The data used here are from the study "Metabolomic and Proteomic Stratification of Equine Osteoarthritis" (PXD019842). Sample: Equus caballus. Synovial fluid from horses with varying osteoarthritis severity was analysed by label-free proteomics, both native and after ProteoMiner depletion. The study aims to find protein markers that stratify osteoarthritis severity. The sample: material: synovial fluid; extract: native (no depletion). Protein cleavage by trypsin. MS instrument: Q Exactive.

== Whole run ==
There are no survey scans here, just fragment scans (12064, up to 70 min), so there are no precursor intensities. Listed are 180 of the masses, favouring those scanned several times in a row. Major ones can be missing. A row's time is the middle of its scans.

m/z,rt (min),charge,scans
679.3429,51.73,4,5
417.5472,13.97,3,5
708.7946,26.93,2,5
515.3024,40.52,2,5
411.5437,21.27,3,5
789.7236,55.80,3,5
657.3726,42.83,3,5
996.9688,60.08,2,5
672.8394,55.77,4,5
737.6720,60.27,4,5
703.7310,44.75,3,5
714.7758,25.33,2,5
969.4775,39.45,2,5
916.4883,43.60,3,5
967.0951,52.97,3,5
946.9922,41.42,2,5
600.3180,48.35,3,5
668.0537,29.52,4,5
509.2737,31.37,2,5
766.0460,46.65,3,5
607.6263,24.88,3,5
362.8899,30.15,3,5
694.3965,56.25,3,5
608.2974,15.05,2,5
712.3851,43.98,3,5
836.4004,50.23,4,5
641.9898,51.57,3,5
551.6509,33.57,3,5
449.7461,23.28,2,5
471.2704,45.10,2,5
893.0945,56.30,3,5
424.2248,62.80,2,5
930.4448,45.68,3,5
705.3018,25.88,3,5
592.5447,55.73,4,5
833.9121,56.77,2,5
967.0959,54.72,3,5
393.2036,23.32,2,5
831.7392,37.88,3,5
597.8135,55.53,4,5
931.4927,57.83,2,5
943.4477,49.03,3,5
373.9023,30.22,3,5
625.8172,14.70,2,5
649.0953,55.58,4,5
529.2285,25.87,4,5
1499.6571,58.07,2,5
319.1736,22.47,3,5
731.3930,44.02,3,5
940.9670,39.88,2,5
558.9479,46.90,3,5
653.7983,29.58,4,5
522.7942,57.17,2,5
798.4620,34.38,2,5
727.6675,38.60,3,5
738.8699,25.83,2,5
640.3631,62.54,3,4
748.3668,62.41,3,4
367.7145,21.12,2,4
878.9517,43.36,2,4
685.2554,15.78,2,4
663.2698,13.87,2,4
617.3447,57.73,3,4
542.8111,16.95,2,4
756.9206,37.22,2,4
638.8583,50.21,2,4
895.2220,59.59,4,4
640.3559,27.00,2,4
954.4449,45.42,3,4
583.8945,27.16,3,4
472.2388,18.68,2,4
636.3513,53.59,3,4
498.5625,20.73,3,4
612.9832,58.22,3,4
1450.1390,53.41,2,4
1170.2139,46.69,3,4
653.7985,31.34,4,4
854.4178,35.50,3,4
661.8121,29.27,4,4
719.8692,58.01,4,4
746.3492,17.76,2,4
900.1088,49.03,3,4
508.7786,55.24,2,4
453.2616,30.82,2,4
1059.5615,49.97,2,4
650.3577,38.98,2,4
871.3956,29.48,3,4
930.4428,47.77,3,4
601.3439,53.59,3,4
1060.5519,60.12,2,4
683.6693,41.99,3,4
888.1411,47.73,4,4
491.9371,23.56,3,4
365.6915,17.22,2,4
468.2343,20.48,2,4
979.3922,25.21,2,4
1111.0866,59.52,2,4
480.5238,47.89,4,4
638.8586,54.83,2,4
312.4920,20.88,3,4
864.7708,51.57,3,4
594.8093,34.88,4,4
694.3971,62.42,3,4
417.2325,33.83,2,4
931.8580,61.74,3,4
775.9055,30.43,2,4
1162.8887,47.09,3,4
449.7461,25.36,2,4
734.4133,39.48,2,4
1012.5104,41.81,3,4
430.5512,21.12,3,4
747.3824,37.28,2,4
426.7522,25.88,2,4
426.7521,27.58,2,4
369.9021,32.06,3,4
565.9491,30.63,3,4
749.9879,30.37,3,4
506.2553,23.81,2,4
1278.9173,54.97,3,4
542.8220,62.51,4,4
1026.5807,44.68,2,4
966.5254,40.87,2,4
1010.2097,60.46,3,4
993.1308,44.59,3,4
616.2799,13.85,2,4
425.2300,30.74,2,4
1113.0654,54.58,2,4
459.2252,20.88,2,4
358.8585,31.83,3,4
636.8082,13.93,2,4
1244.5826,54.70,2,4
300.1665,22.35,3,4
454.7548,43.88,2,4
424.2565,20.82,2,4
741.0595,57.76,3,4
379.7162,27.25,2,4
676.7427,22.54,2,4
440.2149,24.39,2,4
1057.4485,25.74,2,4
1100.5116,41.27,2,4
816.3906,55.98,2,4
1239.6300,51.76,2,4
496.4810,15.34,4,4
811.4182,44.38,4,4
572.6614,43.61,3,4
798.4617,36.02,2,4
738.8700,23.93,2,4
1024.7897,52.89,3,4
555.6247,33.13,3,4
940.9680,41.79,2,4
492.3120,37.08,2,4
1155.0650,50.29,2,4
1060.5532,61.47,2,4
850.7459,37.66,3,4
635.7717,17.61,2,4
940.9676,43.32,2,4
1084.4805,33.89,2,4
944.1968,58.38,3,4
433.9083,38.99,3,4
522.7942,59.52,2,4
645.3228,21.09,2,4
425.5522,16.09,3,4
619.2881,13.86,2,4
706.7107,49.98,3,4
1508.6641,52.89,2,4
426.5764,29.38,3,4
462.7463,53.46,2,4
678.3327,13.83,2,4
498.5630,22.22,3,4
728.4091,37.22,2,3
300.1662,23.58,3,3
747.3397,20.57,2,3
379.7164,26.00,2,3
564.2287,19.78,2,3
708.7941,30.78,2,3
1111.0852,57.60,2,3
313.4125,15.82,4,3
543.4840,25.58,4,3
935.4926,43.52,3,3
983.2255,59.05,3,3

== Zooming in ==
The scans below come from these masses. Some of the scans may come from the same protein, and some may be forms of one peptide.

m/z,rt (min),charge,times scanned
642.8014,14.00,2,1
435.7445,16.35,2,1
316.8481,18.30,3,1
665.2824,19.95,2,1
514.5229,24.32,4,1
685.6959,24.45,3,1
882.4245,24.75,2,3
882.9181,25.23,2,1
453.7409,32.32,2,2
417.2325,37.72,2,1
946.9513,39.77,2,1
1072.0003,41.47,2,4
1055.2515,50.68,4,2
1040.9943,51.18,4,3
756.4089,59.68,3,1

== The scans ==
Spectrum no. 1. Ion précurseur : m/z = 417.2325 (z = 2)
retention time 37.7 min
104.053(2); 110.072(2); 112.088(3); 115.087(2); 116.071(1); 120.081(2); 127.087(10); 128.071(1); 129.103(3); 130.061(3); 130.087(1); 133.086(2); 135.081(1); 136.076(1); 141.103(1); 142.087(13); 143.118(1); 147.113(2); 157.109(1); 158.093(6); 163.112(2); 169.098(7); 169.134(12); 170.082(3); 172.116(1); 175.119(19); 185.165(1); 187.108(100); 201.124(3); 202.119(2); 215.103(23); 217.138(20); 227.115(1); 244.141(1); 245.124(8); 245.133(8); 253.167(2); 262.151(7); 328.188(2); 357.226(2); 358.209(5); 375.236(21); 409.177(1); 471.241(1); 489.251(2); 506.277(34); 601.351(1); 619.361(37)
Candidate sequences:
* DVLMISR | 0.99
From: Immunoglobulin heavy constant mu (IGHM, A0A5F5PLA4)
Matched peaks: imm. M = 104.05, imm. R-17 = 112.09, y1-18 = 157.11, y1-17 = 158.09, y1 = 175.12, a2 = 187.11, int(IS) = 201.12, b2 = 215.10, int(LM-28) = 217.14, y2-18 = 244.14, y2-17 = 245.12, int(LM) = 245.13, y2 = 262.15, b3 = 328.19, y3-18 = 357.23, y3-17 = 358.21, y3 = 375.24, y4-17 = 489.25, y4 = 506.28, y5-18 = 601.35, y5 = 619.36

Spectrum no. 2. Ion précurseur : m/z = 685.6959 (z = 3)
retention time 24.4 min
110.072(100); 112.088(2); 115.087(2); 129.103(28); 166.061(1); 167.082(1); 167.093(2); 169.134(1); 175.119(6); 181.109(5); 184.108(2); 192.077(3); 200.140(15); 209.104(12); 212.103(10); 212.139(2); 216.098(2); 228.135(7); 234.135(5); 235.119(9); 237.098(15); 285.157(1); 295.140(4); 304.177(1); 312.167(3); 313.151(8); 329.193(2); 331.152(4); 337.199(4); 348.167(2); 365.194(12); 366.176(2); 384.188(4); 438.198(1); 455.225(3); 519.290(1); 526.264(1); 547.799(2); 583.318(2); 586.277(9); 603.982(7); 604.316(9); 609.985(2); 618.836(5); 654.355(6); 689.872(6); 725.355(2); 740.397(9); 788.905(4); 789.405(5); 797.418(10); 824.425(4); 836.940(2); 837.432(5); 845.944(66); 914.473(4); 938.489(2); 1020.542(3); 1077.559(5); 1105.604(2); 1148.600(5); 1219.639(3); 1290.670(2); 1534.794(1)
Candidate sequences:
* (+57.02)-VAHPNTAAAAGPVVRPC(+57.02)PGR | 0.70
From: Alpha-2-HS-glycoprotein (AHSG, A0A5F5Q0V8), if the peptide is right
Matched peaks: imm. H = 110.07, imm. R-17 = 112.09, a1 = 129.10, y1 = 175.12, int(AH-28) = 181.11, int(PN-28) = 184.11, a2 = 200.14, int(AH) = 209.10, int(PN) = 212.10, int(NT) = 216.10, b2 = 228.14, int(HP) = 235.12, int(AAAA) = 285.16, int(PNT-18) = 295.14, y3-17 = 312.17, int(PNT) = 313.15, y3 = 329.19, a3 = 337.20, b3 = 365.19, b7-17^2 = 366.18, int(PNTA) = 384.19, int(PNTAA) = 455.23, y9^2 = 519.29, int(PNTAAA) = 526.26, y10^2 = 547.80, y11^2 = 583.32, y5 = 586.28, y18^3 = 609.99, y12^2 = 618.84, y13^2 = 654.36, y14^2 = 689.87, y6-17 = 725.36, y15^2 = 740.40, y16-17^2 = 788.91, y16-17^2+i = 789.41, y16^2 = 797.42, y7-17 = 824.43, y17-18^2 = 836.94, y17-17^2 = 837.43, y17^2 = 845.94, y18^2 = 914.47, y9-17 = 1020.54, y10-17 = 1077.56, y11-17 = 1148.60, y12-17 = 1219.64, y13-17 = 1290.67

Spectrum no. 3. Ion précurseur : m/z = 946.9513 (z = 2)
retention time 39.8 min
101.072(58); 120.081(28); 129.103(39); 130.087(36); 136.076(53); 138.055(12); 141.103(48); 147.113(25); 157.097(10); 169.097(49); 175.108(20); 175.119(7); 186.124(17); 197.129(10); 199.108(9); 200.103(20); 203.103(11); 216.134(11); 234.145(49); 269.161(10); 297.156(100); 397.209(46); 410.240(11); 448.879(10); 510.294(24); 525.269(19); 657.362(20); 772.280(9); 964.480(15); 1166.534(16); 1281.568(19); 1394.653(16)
Candidate sequences:
* TTPAQLDSDGSYFLYSK | 0.99
From: Immunoglobulin heavy constant mu (IGHM, A0A5F5PLA4)
Matched peaks: imm. Q = 101.07, imm. F = 120.08, y1-18 = 129.10, y1-17 = 130.09, imm. Y = 136.08, int(PA-28) = 141.10, y1 = 147.11, int(PA) = 169.10, a2 = 175.11, int(TP) = 199.11, int(AQ) = 200.10, b2 = 203.10, y2-18 = 216.13, y2 = 234.15, int(PAQ) = 297.16, y3 = 397.21, int(PAQL) = 410.24, y4 = 510.29, int(PAQLD) = 525.27, y5 = 657.36, y8 = 964.48, y10 = 1166.53, y11 = 1281.57, y12 = 1394.65

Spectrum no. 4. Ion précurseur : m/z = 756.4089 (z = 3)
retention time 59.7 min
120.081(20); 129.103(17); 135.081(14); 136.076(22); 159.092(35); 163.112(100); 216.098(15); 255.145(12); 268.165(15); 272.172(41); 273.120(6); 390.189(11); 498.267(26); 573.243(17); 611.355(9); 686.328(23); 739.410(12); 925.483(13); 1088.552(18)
Candidate sequences:
* (+57.02)-SAGWNIPIGLLYWQLPEPR | 0.75
From: Serotransferrin (TF, P27425), if the peptide is right
Matched peaks: imm. Y = 136.08, imm. W = 159.09, b2 = 216.10, y2-17 = 255.15, int(PIG) = 268.17, y2 = 272.17, b3 = 273.12, y4 = 498.27, b5 = 573.24, y5 = 611.36, b6 = 686.33, y6 = 739.41, y7 = 925.48, y8 = 1088.55

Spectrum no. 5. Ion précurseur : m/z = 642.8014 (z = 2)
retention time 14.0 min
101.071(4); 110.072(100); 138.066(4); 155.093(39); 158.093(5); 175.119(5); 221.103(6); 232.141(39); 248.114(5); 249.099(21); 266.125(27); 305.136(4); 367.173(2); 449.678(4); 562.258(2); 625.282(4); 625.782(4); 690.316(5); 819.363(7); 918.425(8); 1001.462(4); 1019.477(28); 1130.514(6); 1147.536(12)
Candidate sequences:
* HQTVEQNTDGR | 0.99
From: Serotransferrin (TF, P27425)
Matched peaks: imm. Q = 101.07, imm. H = 110.07, y1-17 = 158.09, y1 = 175.12, y2 = 232.14, b2-18 = 248.11, b2-17 = 249.10, b2 = 266.13, b3 = 367.17, y5 = 562.26, y6 = 690.32, y7 = 819.36, y8 = 918.43, y9-18 = 1001.46, y9 = 1019.48, y10-17 = 1130.51, y10 = 1147.54

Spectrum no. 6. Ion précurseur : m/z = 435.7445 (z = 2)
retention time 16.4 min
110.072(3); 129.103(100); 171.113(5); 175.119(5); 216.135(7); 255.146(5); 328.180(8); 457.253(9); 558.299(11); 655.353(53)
Candidate sequences:
* SKPTGQPR | 0.99
From: Immunoglobulin heavy constant mu (IGHM, A0A5F5PLA4)
Matched peaks: y1 = 175.12, b2 = 216.14, y2-17 = 255.15, y6^2 = 328.18, y4 = 457.25, y5 = 558.30, y6 = 655.35

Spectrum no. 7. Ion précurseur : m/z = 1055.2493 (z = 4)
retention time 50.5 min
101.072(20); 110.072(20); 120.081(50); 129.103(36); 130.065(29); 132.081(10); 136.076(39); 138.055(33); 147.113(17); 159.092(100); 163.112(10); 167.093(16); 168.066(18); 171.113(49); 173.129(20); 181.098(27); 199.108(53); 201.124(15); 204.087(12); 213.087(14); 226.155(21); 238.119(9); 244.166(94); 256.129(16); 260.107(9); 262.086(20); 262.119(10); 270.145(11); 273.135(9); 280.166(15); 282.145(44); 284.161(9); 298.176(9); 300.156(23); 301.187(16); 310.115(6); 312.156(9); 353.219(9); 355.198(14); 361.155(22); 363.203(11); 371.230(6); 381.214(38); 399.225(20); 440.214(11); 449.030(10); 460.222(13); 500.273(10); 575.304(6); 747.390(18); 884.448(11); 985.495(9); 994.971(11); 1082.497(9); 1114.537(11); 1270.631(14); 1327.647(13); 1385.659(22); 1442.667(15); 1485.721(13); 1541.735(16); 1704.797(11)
Candidate sequences:
* TPTVTC(+57.02)VVVDVGHDFPDVQFNWYVD(+57.02)GVETHTATTEPK | 0.15
* TPTVTC(+57.02)VVVDVGH(+57.02)DFPDVQFNWYVDGVETHTATTEPK | 0.10
* TPTVTC(+57.02)VVVDVGHDFPDVQFNWYVDGVE(+57.02)THTATTEPK | 0.05
These differ only in where the modification sits.
From: Immunoglobulin heavy constant mu (IGHM, A0A5F5PLA4), if the peptide is right
Matched peaks for the leading candidate: imm. Q = 101.07, imm. H = 110.07, imm. F = 120.08, y1-18 = 129.10, imm. Y = 136.08, y1 = 147.11, imm. W = 159.09, a2 = 171.11, int(TV-28) = 173.13, b2-18 = 181.10, b2 = 199.11, int(TV) = 201.12, int(PD) = 213.09, y2-18 = 226.16, y2 = 244.17, int(C(+57.02)V) = 260.11, int(TC(+57.02)) = 262.09, int(FN) = 262.12, int(PTV-18) = 280.17, b3-18 = 282.15, int(PTV) = 298.18, b3 = 300.16, int(GHD) = 310.12, int(PDV) = 312.16, y3-18 = 355.20, int(VTC(+57.02)) = 361.16, a4 = 371.23, b4-18 = 381.21, b4 = 399.23, int(PDVQ) = 440.21, int(VTC(+57.02)V) = 460.22, b5 = 500.27, y5 = 575.30, y7 = 747.39, y8 = 884.45, y9 = 985.50, y10 = 1114.54, y12 = 1270.63, y13 = 1442.67, y14 = 1541.74, y15 = 1704.80

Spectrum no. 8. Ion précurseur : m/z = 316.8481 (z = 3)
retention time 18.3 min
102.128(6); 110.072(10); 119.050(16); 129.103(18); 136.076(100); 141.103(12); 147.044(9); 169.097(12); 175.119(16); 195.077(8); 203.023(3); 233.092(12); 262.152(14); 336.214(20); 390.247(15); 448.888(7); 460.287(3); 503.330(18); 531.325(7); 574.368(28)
Candidate sequences:
* YNPALKSR | 0.99
From: Immunoglobulin heavy constant mu (IGHM, A0A5F5PLA4)
Matched peaks: imm. Y = 136.08, int(PA-28) = 141.10, int(PA) = 169.10, y1 = 175.12, y2 = 262.15, y6^2 = 336.21, y3 = 390.25, y4 = 503.33, y5 = 574.37

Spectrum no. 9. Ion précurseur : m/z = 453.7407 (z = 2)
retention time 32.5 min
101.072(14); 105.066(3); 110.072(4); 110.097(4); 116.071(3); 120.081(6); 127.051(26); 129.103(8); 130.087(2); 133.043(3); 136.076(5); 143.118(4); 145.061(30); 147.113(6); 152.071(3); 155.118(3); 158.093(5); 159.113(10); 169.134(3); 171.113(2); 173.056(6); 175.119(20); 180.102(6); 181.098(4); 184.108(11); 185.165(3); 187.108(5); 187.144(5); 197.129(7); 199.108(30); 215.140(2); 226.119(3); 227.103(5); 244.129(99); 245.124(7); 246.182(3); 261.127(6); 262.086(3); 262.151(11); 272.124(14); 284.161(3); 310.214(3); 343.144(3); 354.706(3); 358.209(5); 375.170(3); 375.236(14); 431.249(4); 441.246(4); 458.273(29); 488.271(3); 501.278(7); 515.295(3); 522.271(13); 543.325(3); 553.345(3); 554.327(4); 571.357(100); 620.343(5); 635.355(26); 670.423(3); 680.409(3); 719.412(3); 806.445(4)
Relative to scan 1, the neutral mass is about 73.02 Da heavier. Shared peaks include that scan's y1, y2 and y3.
Candidate sequences:
* (+57.02)-DVLM(+15.99)ISR | 0.85
From: Immunoglobulin heavy constant mu (IGHM, A0A5F5PLA4)
Matched peaks: a1 = 145.06, y1-17 = 158.09, b1 = 173.06, y1 = 175.12, a2 = 244.13, y2-17 = 245.12, y2 = 262.15, b2 = 272.12, y3-17 = 358.21, y3 = 375.24, y4-64 = 458.27, y4 = 522.27, y5-64 = 571.36, y5 = 635.36, y6-64 = 670.42

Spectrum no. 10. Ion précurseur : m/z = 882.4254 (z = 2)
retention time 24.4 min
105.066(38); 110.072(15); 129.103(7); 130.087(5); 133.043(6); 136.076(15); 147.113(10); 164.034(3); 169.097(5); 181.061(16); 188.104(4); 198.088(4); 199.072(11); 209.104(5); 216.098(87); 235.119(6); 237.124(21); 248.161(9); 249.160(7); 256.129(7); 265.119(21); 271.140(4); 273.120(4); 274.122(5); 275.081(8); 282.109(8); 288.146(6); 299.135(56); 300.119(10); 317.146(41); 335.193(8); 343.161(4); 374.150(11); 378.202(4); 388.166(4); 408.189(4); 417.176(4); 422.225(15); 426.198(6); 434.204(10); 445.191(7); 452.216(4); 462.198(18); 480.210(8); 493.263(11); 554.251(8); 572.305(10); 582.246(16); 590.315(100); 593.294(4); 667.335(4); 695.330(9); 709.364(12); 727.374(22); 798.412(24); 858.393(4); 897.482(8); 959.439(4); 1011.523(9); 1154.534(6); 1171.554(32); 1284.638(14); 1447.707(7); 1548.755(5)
Candidate sequences:
* SQTYIC(+57.02)NVAHPASSTK | 0.99
From: Immunoglobulin heavy constant mu (IGHM, A0A5F5PLA4)
Matched peaks: imm. H = 110.07, y1-18 = 129.10, y1-17 = 130.09, imm. C(cam) = 133.04, imm. Y = 136.08, y1 = 147.11, int(PA) = 169.10, a2 = 188.10, b2-18 = 198.09, b2-17 = 199.07, int(AH) = 209.10, b2 = 216.10, int(HP) = 235.12, int(TY-28) = 237.12, y2 = 248.16, int(PAS) = 256.13, int(TY) = 265.12, int(IC(+57.02)) = 274.12, int(C(+57.02)N) = 275.08, b3-18 = 299.14, b3-17 = 300.12, b3 = 317.15, y3 = 335.19, int(PASS) = 343.16, int(C(+57.02)NV) = 374.15, int(TYI) = 378.20, int(IC(+57.02)N) = 388.17, y4 = 422.23, int(C(+57.02)NVA) = 445.19, a4 = 452.22, b4-18 = 462.20, b4 = 480.21, y5 = 493.26, y6-18 = 572.31, y6 = 590.32, b5 = 593.29, y7-18 = 709.36, y7 = 727.37, y8 = 798.41, y9 = 897.48, y10 = 1011.52, y11-17 = 1154.53, y11 = 1171.55, y12 = 1284.64, y13 = 1447.71, y14 = 1548.76

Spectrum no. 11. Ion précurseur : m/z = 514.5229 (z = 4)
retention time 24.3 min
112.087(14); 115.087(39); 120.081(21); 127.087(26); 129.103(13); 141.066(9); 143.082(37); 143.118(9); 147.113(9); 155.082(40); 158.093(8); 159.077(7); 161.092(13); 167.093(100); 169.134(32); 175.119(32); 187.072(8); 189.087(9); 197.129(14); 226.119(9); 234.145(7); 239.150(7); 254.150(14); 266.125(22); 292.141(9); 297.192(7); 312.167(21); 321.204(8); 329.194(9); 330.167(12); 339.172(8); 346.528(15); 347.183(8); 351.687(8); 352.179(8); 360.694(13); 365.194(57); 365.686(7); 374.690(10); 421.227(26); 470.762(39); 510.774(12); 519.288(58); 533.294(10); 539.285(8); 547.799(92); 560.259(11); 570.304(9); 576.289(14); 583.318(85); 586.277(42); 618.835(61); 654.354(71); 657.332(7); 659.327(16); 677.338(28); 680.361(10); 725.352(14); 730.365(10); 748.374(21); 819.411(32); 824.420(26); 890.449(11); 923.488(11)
Candidate sequences:
* (+57.02)-VAHPNTAAAAGPVVRPC(+57.02)PGR | 0.45
* VAH(+57.02)PNTAAAAGPVVRPC(+57.02)PGR | 0.30
These differ only in where the modification sits.
From: Alpha-2-HS-glycoprotein (AHSG, A0A5F5Q0V8), if the peptide is right
Matched peaks for the leading candidate: imm. R-17 = 112.09, int(AA-28) = 115.09, int(GP-28) = 127.09, a1 = 129.10, int(AA) = 143.08, int(GP) = 155.08, y1-17 = 158.09, int(PV-28) = 169.13, y1 = 175.12, int(PV) = 197.13, int(AGP) = 226.12, int(GPV) = 254.15, y3-17 = 312.17, y3 = 329.19, b6-18^2 = 330.17, b6^2 = 339.17, y9^3 = 346.53, b3-18 = 347.18, b3 = 365.19, b7-18^2 = 365.69, b7^2 = 374.69, y7^2 = 421.23, y8^2 = 470.76, y9-17^2 = 510.77, y9^2 = 519.29, y10-17^2 = 539.29, y10^2 = 547.80, b5 = 576.29, y11^2 = 583.32, y5 = 586.28, y12^2 = 618.84, y13^2 = 654.35, b6-18 = 659.33, b6 = 677.34, y6-17 = 725.35, b7-18 = 730.37, b7 = 748.37, b8 = 819.41, y7-17 = 824.42, b9 = 890.45, y8-17 = 923.49

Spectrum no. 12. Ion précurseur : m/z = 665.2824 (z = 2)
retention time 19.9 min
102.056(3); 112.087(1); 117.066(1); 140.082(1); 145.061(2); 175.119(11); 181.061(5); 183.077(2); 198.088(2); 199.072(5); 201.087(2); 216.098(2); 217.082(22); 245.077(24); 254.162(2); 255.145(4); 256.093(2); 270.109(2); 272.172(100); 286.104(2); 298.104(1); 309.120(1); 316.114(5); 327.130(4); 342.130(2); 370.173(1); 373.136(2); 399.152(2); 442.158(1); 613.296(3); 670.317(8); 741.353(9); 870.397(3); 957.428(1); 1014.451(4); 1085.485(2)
Candidate sequences:
* DEAGSEAGPEDPR | 0.99
From: Fibrinogen alpha chain (FGA, A0A3Q2HTG2)
Matched peaks: imm. E = 102.06, imm. R-17 = 112.09, int(GS-28) = 117.07, int(GS) = 145.06, y1 = 175.12, int(EA-18) = 183.08, int(AGS-18) = 198.09, int(EA) = 201.09, int(AGS) = 216.10, a2 = 217.08, b2 = 245.08, y2-18 = 254.16, y2-17 = 255.15, y2 = 272.17, b3-18 = 298.10, b3 = 316.11, int(PED) = 342.13, y3-17 = 370.17, b4 = 373.14, int(GPED) = 399.15, b5-18 = 442.16, y5 = 613.30, y6 = 670.32, y7 = 741.35, y8 = 870.40, y9 = 957.43, y10 = 1014.45, y11 = 1085.49

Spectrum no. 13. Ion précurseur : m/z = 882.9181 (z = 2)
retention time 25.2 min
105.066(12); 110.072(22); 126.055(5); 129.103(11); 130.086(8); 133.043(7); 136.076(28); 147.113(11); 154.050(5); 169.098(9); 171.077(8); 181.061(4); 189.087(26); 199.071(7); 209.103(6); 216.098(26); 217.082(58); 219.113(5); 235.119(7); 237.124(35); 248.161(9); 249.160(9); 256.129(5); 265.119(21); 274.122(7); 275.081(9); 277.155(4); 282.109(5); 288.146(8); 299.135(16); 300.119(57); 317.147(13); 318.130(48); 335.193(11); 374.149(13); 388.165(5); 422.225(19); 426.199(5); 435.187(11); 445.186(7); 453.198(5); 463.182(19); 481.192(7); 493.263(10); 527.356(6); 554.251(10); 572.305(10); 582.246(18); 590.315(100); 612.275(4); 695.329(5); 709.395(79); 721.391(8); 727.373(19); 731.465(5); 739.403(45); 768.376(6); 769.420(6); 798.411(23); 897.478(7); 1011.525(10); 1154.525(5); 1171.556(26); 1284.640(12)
Compared with scan 10, this peptide measures about 0.99 Da heavier. Shared peaks include that scan's y5, y6, y7, y8, y9, y10, y11 and y12. Shifted by that mass: scan 10's b2 to 217.08, b3 to 318.13, b4 to 481.19.
Candidate sequences:
* SQ(+0.98)TYIC(+57.02)NVAHPASSTK | 0.95
From: Immunoglobulin heavy constant mu (IGHM, A0A5F5PLA4)
Matched peaks: imm. H = 110.07, y1-18 = 129.10, y1-17 = 130.09, imm. C(cam) = 133.04, imm. Y = 136.08, y1 = 147.11, int(PA) = 169.10, a2 = 189.09, b2-18 = 199.07, int(AH) = 209.10, b2 = 217.08, int(HP) = 235.12, int(TY-28) = 237.12, y2 = 248.16, int(YI-28) = 249.16, int(PAS) = 256.13, int(TY) = 265.12, int(IC(+57.02)) = 274.12, int(C(+57.02)N) = 275.08, int(YI) = 277.16, b3-18 = 300.12, b3 = 318.13, y3 = 335.19, int(C(+57.02)NV) = 374.15, int(IC(+57.02)N) = 388.17, y4 = 422.23, int(C(+57.02)NVA) = 445.19, a4 = 453.20, b4-18 = 463.18, b4 = 481.19, y5 = 493.26, y6-18 = 572.31, y6 = 590.32, y7 = 727.37, y8 = 798.41, y9 = 897.48, y10 = 1011.53, y11-17 = 1154.53, y11 = 1171.56, y12 = 1284.64

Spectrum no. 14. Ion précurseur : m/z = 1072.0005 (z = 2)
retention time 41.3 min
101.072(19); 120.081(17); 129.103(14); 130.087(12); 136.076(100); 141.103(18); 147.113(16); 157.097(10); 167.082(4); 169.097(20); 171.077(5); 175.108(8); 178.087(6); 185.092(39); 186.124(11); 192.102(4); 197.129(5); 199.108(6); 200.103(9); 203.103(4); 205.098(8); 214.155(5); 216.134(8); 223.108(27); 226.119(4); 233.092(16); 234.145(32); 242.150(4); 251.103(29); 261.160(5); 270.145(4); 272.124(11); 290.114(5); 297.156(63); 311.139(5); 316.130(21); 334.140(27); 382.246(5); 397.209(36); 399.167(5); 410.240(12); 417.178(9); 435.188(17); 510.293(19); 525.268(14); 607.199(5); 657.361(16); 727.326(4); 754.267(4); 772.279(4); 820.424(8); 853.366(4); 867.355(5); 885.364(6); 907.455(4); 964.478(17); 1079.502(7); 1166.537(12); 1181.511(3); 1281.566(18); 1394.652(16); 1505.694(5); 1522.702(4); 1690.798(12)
Compared with scan 3, this peptide measures about 250.10 Da heavier. Shared peaks include that scan's y2, y3, y4, y5, y8, y10, y11 and y12.
Candidate sequences:
* YSTTPAQLDSDGSYFLYSK | 0.99
From: Immunoglobulin heavy constant mu (IGHM, A0A5F5PLA4)
Matched peaks: imm. Q = 101.07, imm. F = 120.08, y1-18 = 129.10, y1-17 = 130.09, imm. Y = 136.08, int(PA-28) = 141.10, y1 = 147.11, int(PA) = 169.10, int(TT-28) = 175.11, int(TT-18) = 185.09, int(TP) = 199.11, int(AQ) = 200.10, int(TT) = 203.10, int(QL-28) = 214.16, y2-18 = 216.13, a2 = 223.11, b2-18 = 233.09, y2 = 234.15, int(QL) = 242.15, b2 = 251.10, int(FL) = 261.16, int(TPA) = 270.15, int(PAQ) = 297.16, int(YF) = 311.14, b3-18 = 334.14, y3 = 397.21, int(PAQL) = 410.24, b4-18 = 435.19, y4 = 510.29, int(PAQLD) = 525.27, y5 = 657.36, y6 = 820.42, y7 = 907.46, y8 = 964.48, y9 = 1079.50, y10 = 1166.54, y11 = 1281.57, y12 = 1394.65, y13-17 = 1505.69, y13 = 1522.70, y15 = 1690.80

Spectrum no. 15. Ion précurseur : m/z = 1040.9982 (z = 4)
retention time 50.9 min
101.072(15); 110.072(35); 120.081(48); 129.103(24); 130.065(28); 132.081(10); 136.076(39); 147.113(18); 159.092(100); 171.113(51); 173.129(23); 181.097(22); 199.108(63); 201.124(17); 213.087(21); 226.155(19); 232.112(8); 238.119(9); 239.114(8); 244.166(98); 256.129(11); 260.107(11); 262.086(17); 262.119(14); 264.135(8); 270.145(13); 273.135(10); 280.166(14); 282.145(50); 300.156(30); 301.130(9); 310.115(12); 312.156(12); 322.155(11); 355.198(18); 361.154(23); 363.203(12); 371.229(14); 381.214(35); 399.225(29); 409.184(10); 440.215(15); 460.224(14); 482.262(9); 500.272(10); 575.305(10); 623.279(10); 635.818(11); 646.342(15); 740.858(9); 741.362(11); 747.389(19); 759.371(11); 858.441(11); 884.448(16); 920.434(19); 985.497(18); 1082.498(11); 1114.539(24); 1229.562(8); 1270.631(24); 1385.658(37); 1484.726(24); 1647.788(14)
Candidate sequences:
* TPTVTC(+57.02)VVVDVGHDFPDVQFNWYVDGVETHTATTEPK | 0.99
From: Immunoglobulin heavy constant mu (IGHM, A0A5F5PLA4)
Matched peaks: imm. Q = 101.07, imm. H = 110.07, imm. F = 120.08, y1-18 = 129.10, imm. Y = 136.08, y1 = 147.11, imm. W = 159.09, a2 = 171.11, int(TV-28) = 173.13, b2-18 = 181.10, b2 = 199.11, int(TV) = 201.12, int(PD) = 213.09, y2-18 = 226.16, int(C(+57.02)V-28) = 232.11, int(TH) = 239.11, y2 = 244.17, int(C(+57.02)V) = 260.11, int(TC(+57.02)) = 262.09, int(FN) = 262.12, int(NW-28) = 273.14, b3-18 = 282.15, b3 = 300.16, int(NW) = 301.13, int(GHD) = 310.12, int(PDV) = 312.16, y3-18 = 355.20, int(VTC(+57.02)) = 361.15, a4 = 371.23, b4-18 = 381.21, b4 = 399.23, int(DVGH) = 409.18, int(PDVQ) = 440.22, int(VTC(+57.02)V) = 460.22, b5-18 = 482.26, b5 = 500.27, y5 = 575.31, y12^2 = 635.82, y6 = 646.34, b14^2 = 740.86, b7-18 = 741.36, y7 = 747.39, b7 = 759.37, b8 = 858.44, y8 = 884.45, b17^2 = 920.43, y9 = 985.50, y10 = 1114.54, y12 = 1270.63, y13 = 1385.66, y14 = 1484.73, y15 = 1647.79

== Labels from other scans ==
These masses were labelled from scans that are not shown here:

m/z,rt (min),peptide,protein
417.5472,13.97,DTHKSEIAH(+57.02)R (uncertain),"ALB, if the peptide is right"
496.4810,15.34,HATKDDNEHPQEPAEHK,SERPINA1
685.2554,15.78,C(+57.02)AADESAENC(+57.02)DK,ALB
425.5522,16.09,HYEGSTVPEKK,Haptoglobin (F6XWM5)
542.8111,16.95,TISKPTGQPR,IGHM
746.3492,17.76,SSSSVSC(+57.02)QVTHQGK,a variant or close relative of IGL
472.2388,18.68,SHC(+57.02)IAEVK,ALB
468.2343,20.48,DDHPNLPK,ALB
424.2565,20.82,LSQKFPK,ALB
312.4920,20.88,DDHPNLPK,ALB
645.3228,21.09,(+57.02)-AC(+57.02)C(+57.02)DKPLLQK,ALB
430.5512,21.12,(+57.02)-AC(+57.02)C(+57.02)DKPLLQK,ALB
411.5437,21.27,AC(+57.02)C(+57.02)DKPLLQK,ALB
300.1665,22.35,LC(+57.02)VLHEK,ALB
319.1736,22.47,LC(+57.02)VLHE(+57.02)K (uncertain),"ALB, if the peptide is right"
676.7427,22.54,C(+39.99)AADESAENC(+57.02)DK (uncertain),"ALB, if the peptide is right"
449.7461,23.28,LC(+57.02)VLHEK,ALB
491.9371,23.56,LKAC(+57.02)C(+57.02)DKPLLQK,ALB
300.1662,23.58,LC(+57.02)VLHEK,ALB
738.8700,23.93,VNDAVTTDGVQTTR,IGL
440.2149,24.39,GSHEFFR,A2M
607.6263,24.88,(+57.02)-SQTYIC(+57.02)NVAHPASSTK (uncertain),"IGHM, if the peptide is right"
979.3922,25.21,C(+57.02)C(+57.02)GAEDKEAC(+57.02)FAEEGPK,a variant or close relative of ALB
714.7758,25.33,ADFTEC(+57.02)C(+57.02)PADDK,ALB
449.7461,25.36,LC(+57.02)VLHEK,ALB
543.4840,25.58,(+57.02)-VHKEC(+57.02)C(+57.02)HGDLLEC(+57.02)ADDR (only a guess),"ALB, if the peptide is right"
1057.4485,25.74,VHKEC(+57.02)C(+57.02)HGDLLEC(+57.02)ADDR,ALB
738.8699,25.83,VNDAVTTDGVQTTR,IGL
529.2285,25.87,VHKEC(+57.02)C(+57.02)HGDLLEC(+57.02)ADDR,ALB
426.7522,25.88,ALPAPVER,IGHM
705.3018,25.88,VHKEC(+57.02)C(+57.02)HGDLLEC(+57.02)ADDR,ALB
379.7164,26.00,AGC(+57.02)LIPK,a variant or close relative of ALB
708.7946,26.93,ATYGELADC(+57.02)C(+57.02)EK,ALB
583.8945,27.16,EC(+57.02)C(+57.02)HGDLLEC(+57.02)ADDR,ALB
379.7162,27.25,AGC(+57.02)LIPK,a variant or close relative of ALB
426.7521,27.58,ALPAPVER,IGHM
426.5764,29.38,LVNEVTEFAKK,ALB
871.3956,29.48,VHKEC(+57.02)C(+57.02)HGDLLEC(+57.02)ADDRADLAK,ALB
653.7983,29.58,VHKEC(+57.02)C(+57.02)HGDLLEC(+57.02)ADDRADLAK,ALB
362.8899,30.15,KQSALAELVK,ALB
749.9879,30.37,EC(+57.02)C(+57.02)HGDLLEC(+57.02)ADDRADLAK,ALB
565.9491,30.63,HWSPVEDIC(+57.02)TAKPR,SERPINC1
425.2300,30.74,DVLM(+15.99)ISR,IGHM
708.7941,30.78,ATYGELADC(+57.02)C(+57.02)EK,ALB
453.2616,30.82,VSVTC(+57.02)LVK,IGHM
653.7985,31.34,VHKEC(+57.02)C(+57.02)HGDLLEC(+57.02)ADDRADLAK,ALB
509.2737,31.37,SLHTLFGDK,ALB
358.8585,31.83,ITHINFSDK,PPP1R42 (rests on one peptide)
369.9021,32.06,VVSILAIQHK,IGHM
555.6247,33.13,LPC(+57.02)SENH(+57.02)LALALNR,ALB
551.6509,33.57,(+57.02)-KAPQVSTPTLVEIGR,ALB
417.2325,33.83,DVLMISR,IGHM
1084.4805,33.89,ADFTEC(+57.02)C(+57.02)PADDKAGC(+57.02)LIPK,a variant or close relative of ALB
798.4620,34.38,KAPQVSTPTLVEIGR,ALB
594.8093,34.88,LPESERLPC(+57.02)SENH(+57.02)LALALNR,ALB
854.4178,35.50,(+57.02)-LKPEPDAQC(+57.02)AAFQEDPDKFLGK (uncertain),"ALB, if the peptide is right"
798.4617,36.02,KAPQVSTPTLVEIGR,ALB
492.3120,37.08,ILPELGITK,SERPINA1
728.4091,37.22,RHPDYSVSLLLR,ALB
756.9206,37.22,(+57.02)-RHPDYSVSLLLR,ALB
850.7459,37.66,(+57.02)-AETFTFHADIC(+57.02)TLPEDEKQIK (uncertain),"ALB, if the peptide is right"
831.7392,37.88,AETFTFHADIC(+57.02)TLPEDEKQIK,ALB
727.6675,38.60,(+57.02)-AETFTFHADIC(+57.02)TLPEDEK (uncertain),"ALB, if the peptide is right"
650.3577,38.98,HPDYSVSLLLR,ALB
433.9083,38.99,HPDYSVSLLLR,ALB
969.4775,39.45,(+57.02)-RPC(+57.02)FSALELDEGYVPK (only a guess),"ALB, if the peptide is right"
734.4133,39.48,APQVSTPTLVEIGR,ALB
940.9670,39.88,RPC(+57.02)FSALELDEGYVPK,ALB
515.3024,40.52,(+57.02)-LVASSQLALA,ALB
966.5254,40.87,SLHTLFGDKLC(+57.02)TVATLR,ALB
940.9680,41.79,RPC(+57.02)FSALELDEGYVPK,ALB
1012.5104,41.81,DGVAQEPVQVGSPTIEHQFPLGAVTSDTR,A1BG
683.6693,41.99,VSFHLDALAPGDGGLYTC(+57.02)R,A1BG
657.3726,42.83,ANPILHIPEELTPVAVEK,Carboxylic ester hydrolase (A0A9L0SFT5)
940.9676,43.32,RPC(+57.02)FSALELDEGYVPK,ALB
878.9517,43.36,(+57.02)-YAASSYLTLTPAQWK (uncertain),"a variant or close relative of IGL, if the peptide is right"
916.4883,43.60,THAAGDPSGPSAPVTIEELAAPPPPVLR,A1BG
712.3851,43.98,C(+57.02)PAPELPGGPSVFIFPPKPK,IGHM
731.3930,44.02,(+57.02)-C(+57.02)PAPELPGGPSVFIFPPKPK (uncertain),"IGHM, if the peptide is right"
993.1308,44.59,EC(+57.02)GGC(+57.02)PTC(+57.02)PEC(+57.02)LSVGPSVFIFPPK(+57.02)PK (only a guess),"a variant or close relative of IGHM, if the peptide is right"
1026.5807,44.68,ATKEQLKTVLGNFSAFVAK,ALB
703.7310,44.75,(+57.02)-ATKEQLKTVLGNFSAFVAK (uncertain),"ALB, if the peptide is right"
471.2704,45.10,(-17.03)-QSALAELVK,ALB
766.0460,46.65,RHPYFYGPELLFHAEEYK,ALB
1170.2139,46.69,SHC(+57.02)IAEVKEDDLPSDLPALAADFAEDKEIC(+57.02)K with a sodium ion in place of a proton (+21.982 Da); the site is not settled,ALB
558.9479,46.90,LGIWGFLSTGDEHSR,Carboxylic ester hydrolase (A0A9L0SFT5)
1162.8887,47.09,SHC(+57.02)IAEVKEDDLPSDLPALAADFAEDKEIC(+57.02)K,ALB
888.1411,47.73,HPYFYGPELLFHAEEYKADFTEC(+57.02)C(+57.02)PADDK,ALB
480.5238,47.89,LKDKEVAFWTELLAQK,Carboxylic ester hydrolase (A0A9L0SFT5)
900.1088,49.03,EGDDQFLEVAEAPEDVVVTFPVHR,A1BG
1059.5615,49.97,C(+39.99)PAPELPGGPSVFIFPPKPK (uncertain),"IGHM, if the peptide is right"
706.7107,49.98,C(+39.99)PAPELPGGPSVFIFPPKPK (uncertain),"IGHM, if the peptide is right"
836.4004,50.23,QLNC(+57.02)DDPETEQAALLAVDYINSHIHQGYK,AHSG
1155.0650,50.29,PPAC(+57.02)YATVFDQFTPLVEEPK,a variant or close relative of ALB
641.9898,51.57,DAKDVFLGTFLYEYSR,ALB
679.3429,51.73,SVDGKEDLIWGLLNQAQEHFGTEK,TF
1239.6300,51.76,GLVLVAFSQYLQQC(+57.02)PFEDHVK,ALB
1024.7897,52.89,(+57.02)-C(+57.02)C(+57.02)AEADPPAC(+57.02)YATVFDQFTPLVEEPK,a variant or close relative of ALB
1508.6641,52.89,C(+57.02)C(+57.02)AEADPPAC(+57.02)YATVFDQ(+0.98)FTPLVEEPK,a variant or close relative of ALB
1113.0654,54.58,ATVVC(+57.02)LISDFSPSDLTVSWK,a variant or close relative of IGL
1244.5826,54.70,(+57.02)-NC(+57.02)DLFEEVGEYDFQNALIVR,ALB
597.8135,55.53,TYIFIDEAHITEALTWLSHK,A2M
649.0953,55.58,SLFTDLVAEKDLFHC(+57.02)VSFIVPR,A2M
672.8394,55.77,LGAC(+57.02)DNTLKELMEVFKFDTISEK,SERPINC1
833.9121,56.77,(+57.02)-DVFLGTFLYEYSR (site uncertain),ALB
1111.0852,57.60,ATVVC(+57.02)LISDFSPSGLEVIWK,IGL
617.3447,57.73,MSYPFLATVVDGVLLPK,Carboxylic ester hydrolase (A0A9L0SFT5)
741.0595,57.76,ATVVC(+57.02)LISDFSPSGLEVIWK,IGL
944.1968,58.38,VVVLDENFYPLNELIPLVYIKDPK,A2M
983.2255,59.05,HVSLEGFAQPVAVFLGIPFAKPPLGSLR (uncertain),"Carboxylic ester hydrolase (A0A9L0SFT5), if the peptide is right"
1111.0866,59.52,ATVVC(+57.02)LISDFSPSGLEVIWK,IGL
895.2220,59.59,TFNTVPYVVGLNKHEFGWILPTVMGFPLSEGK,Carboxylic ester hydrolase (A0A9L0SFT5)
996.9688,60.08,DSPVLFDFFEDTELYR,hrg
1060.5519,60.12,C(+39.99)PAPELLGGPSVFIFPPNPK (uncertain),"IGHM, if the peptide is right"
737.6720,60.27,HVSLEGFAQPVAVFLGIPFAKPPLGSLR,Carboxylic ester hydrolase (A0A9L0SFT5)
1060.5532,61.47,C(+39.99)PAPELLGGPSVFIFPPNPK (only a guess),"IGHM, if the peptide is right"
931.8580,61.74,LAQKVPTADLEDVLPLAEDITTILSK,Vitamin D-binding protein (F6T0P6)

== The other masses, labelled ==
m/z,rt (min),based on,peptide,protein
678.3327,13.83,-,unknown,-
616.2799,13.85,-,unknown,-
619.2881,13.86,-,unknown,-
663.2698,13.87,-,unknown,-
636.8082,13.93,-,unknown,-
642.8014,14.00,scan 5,HQTVEQNTDGR,TF
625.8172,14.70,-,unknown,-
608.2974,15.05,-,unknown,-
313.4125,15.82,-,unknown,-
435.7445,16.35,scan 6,SKPTGQPR,IGHM
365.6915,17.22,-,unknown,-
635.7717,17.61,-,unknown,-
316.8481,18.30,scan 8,YNPALKSR,IGHM
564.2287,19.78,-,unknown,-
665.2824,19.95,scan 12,DEAGSEAGPEDPR,FGA
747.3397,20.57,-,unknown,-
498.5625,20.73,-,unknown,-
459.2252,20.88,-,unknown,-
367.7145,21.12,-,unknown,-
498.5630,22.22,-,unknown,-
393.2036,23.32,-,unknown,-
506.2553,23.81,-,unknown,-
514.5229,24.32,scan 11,(+57.02)-VAHPNTAAAAGPVVRPC(+57.02)PGR (only a guess),"AHSG, if the peptide is right"
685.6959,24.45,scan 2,(+57.02)-VAHPNTAAAAGPVVRPC(+57.02)PGR (uncertain),"AHSG, if the peptide is right"
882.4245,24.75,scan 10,SQTYIC(+57.02)NVAHPASSTK,IGHM
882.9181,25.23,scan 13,SQ(+0.98)TYIC(+57.02)NVAHPASSTK,IGHM
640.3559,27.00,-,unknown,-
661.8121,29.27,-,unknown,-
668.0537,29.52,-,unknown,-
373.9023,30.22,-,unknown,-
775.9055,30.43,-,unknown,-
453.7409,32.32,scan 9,(+57.02)-DVLM(+15.99)ISR,IGHM
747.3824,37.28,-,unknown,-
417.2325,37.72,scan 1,DVLMISR,IGHM
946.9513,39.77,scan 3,TTPAQLDSDGSYFLYSK,IGHM
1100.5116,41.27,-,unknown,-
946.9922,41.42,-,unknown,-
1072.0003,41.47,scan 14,YSTTPAQLDSDGSYFLYSK,IGHM
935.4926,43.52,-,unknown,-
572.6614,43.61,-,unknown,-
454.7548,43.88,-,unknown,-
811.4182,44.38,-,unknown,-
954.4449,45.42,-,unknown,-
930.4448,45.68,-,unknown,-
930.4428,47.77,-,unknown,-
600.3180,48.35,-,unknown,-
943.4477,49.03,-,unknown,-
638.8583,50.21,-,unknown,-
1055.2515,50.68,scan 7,TPTVTC(+57.02)VVVDVGHDFPDVQFNWYVD(+57.02)GVETHTATTEPK (only a guess),"IGHM, if the peptide is right"
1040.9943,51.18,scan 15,TPTVTC(+57.02)VVVDVGHDFPDVQFNWYVDGVETHTATTEPK,IGHM
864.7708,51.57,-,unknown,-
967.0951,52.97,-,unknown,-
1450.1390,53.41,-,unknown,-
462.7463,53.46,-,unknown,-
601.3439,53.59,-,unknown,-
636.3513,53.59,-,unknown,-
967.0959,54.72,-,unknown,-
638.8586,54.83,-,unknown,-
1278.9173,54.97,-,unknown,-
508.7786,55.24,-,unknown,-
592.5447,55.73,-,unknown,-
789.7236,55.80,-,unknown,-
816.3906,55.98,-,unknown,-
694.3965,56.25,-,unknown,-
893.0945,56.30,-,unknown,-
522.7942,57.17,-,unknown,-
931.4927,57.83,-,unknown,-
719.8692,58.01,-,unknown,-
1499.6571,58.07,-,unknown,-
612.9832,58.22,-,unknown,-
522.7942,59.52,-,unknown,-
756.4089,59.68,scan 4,(+57.02)-SAGWNIPIGLLYWQLPEPR (uncertain),"TF, if the peptide is right"
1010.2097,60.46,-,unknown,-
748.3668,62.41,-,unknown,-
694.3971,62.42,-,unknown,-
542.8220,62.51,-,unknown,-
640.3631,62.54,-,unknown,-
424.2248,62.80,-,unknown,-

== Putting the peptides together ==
- Scans 1, 3, 6, 8, 9, 10, 13, 14 and 15: 7 peptides of Immunoglobulin heavy constant mu (IGHM, A0A5F5PLA4). These scans cover residues 78-85, 208-223, 256-299, 344-351 and 400-418 of its 525 residues. Scan 7 may belong here too.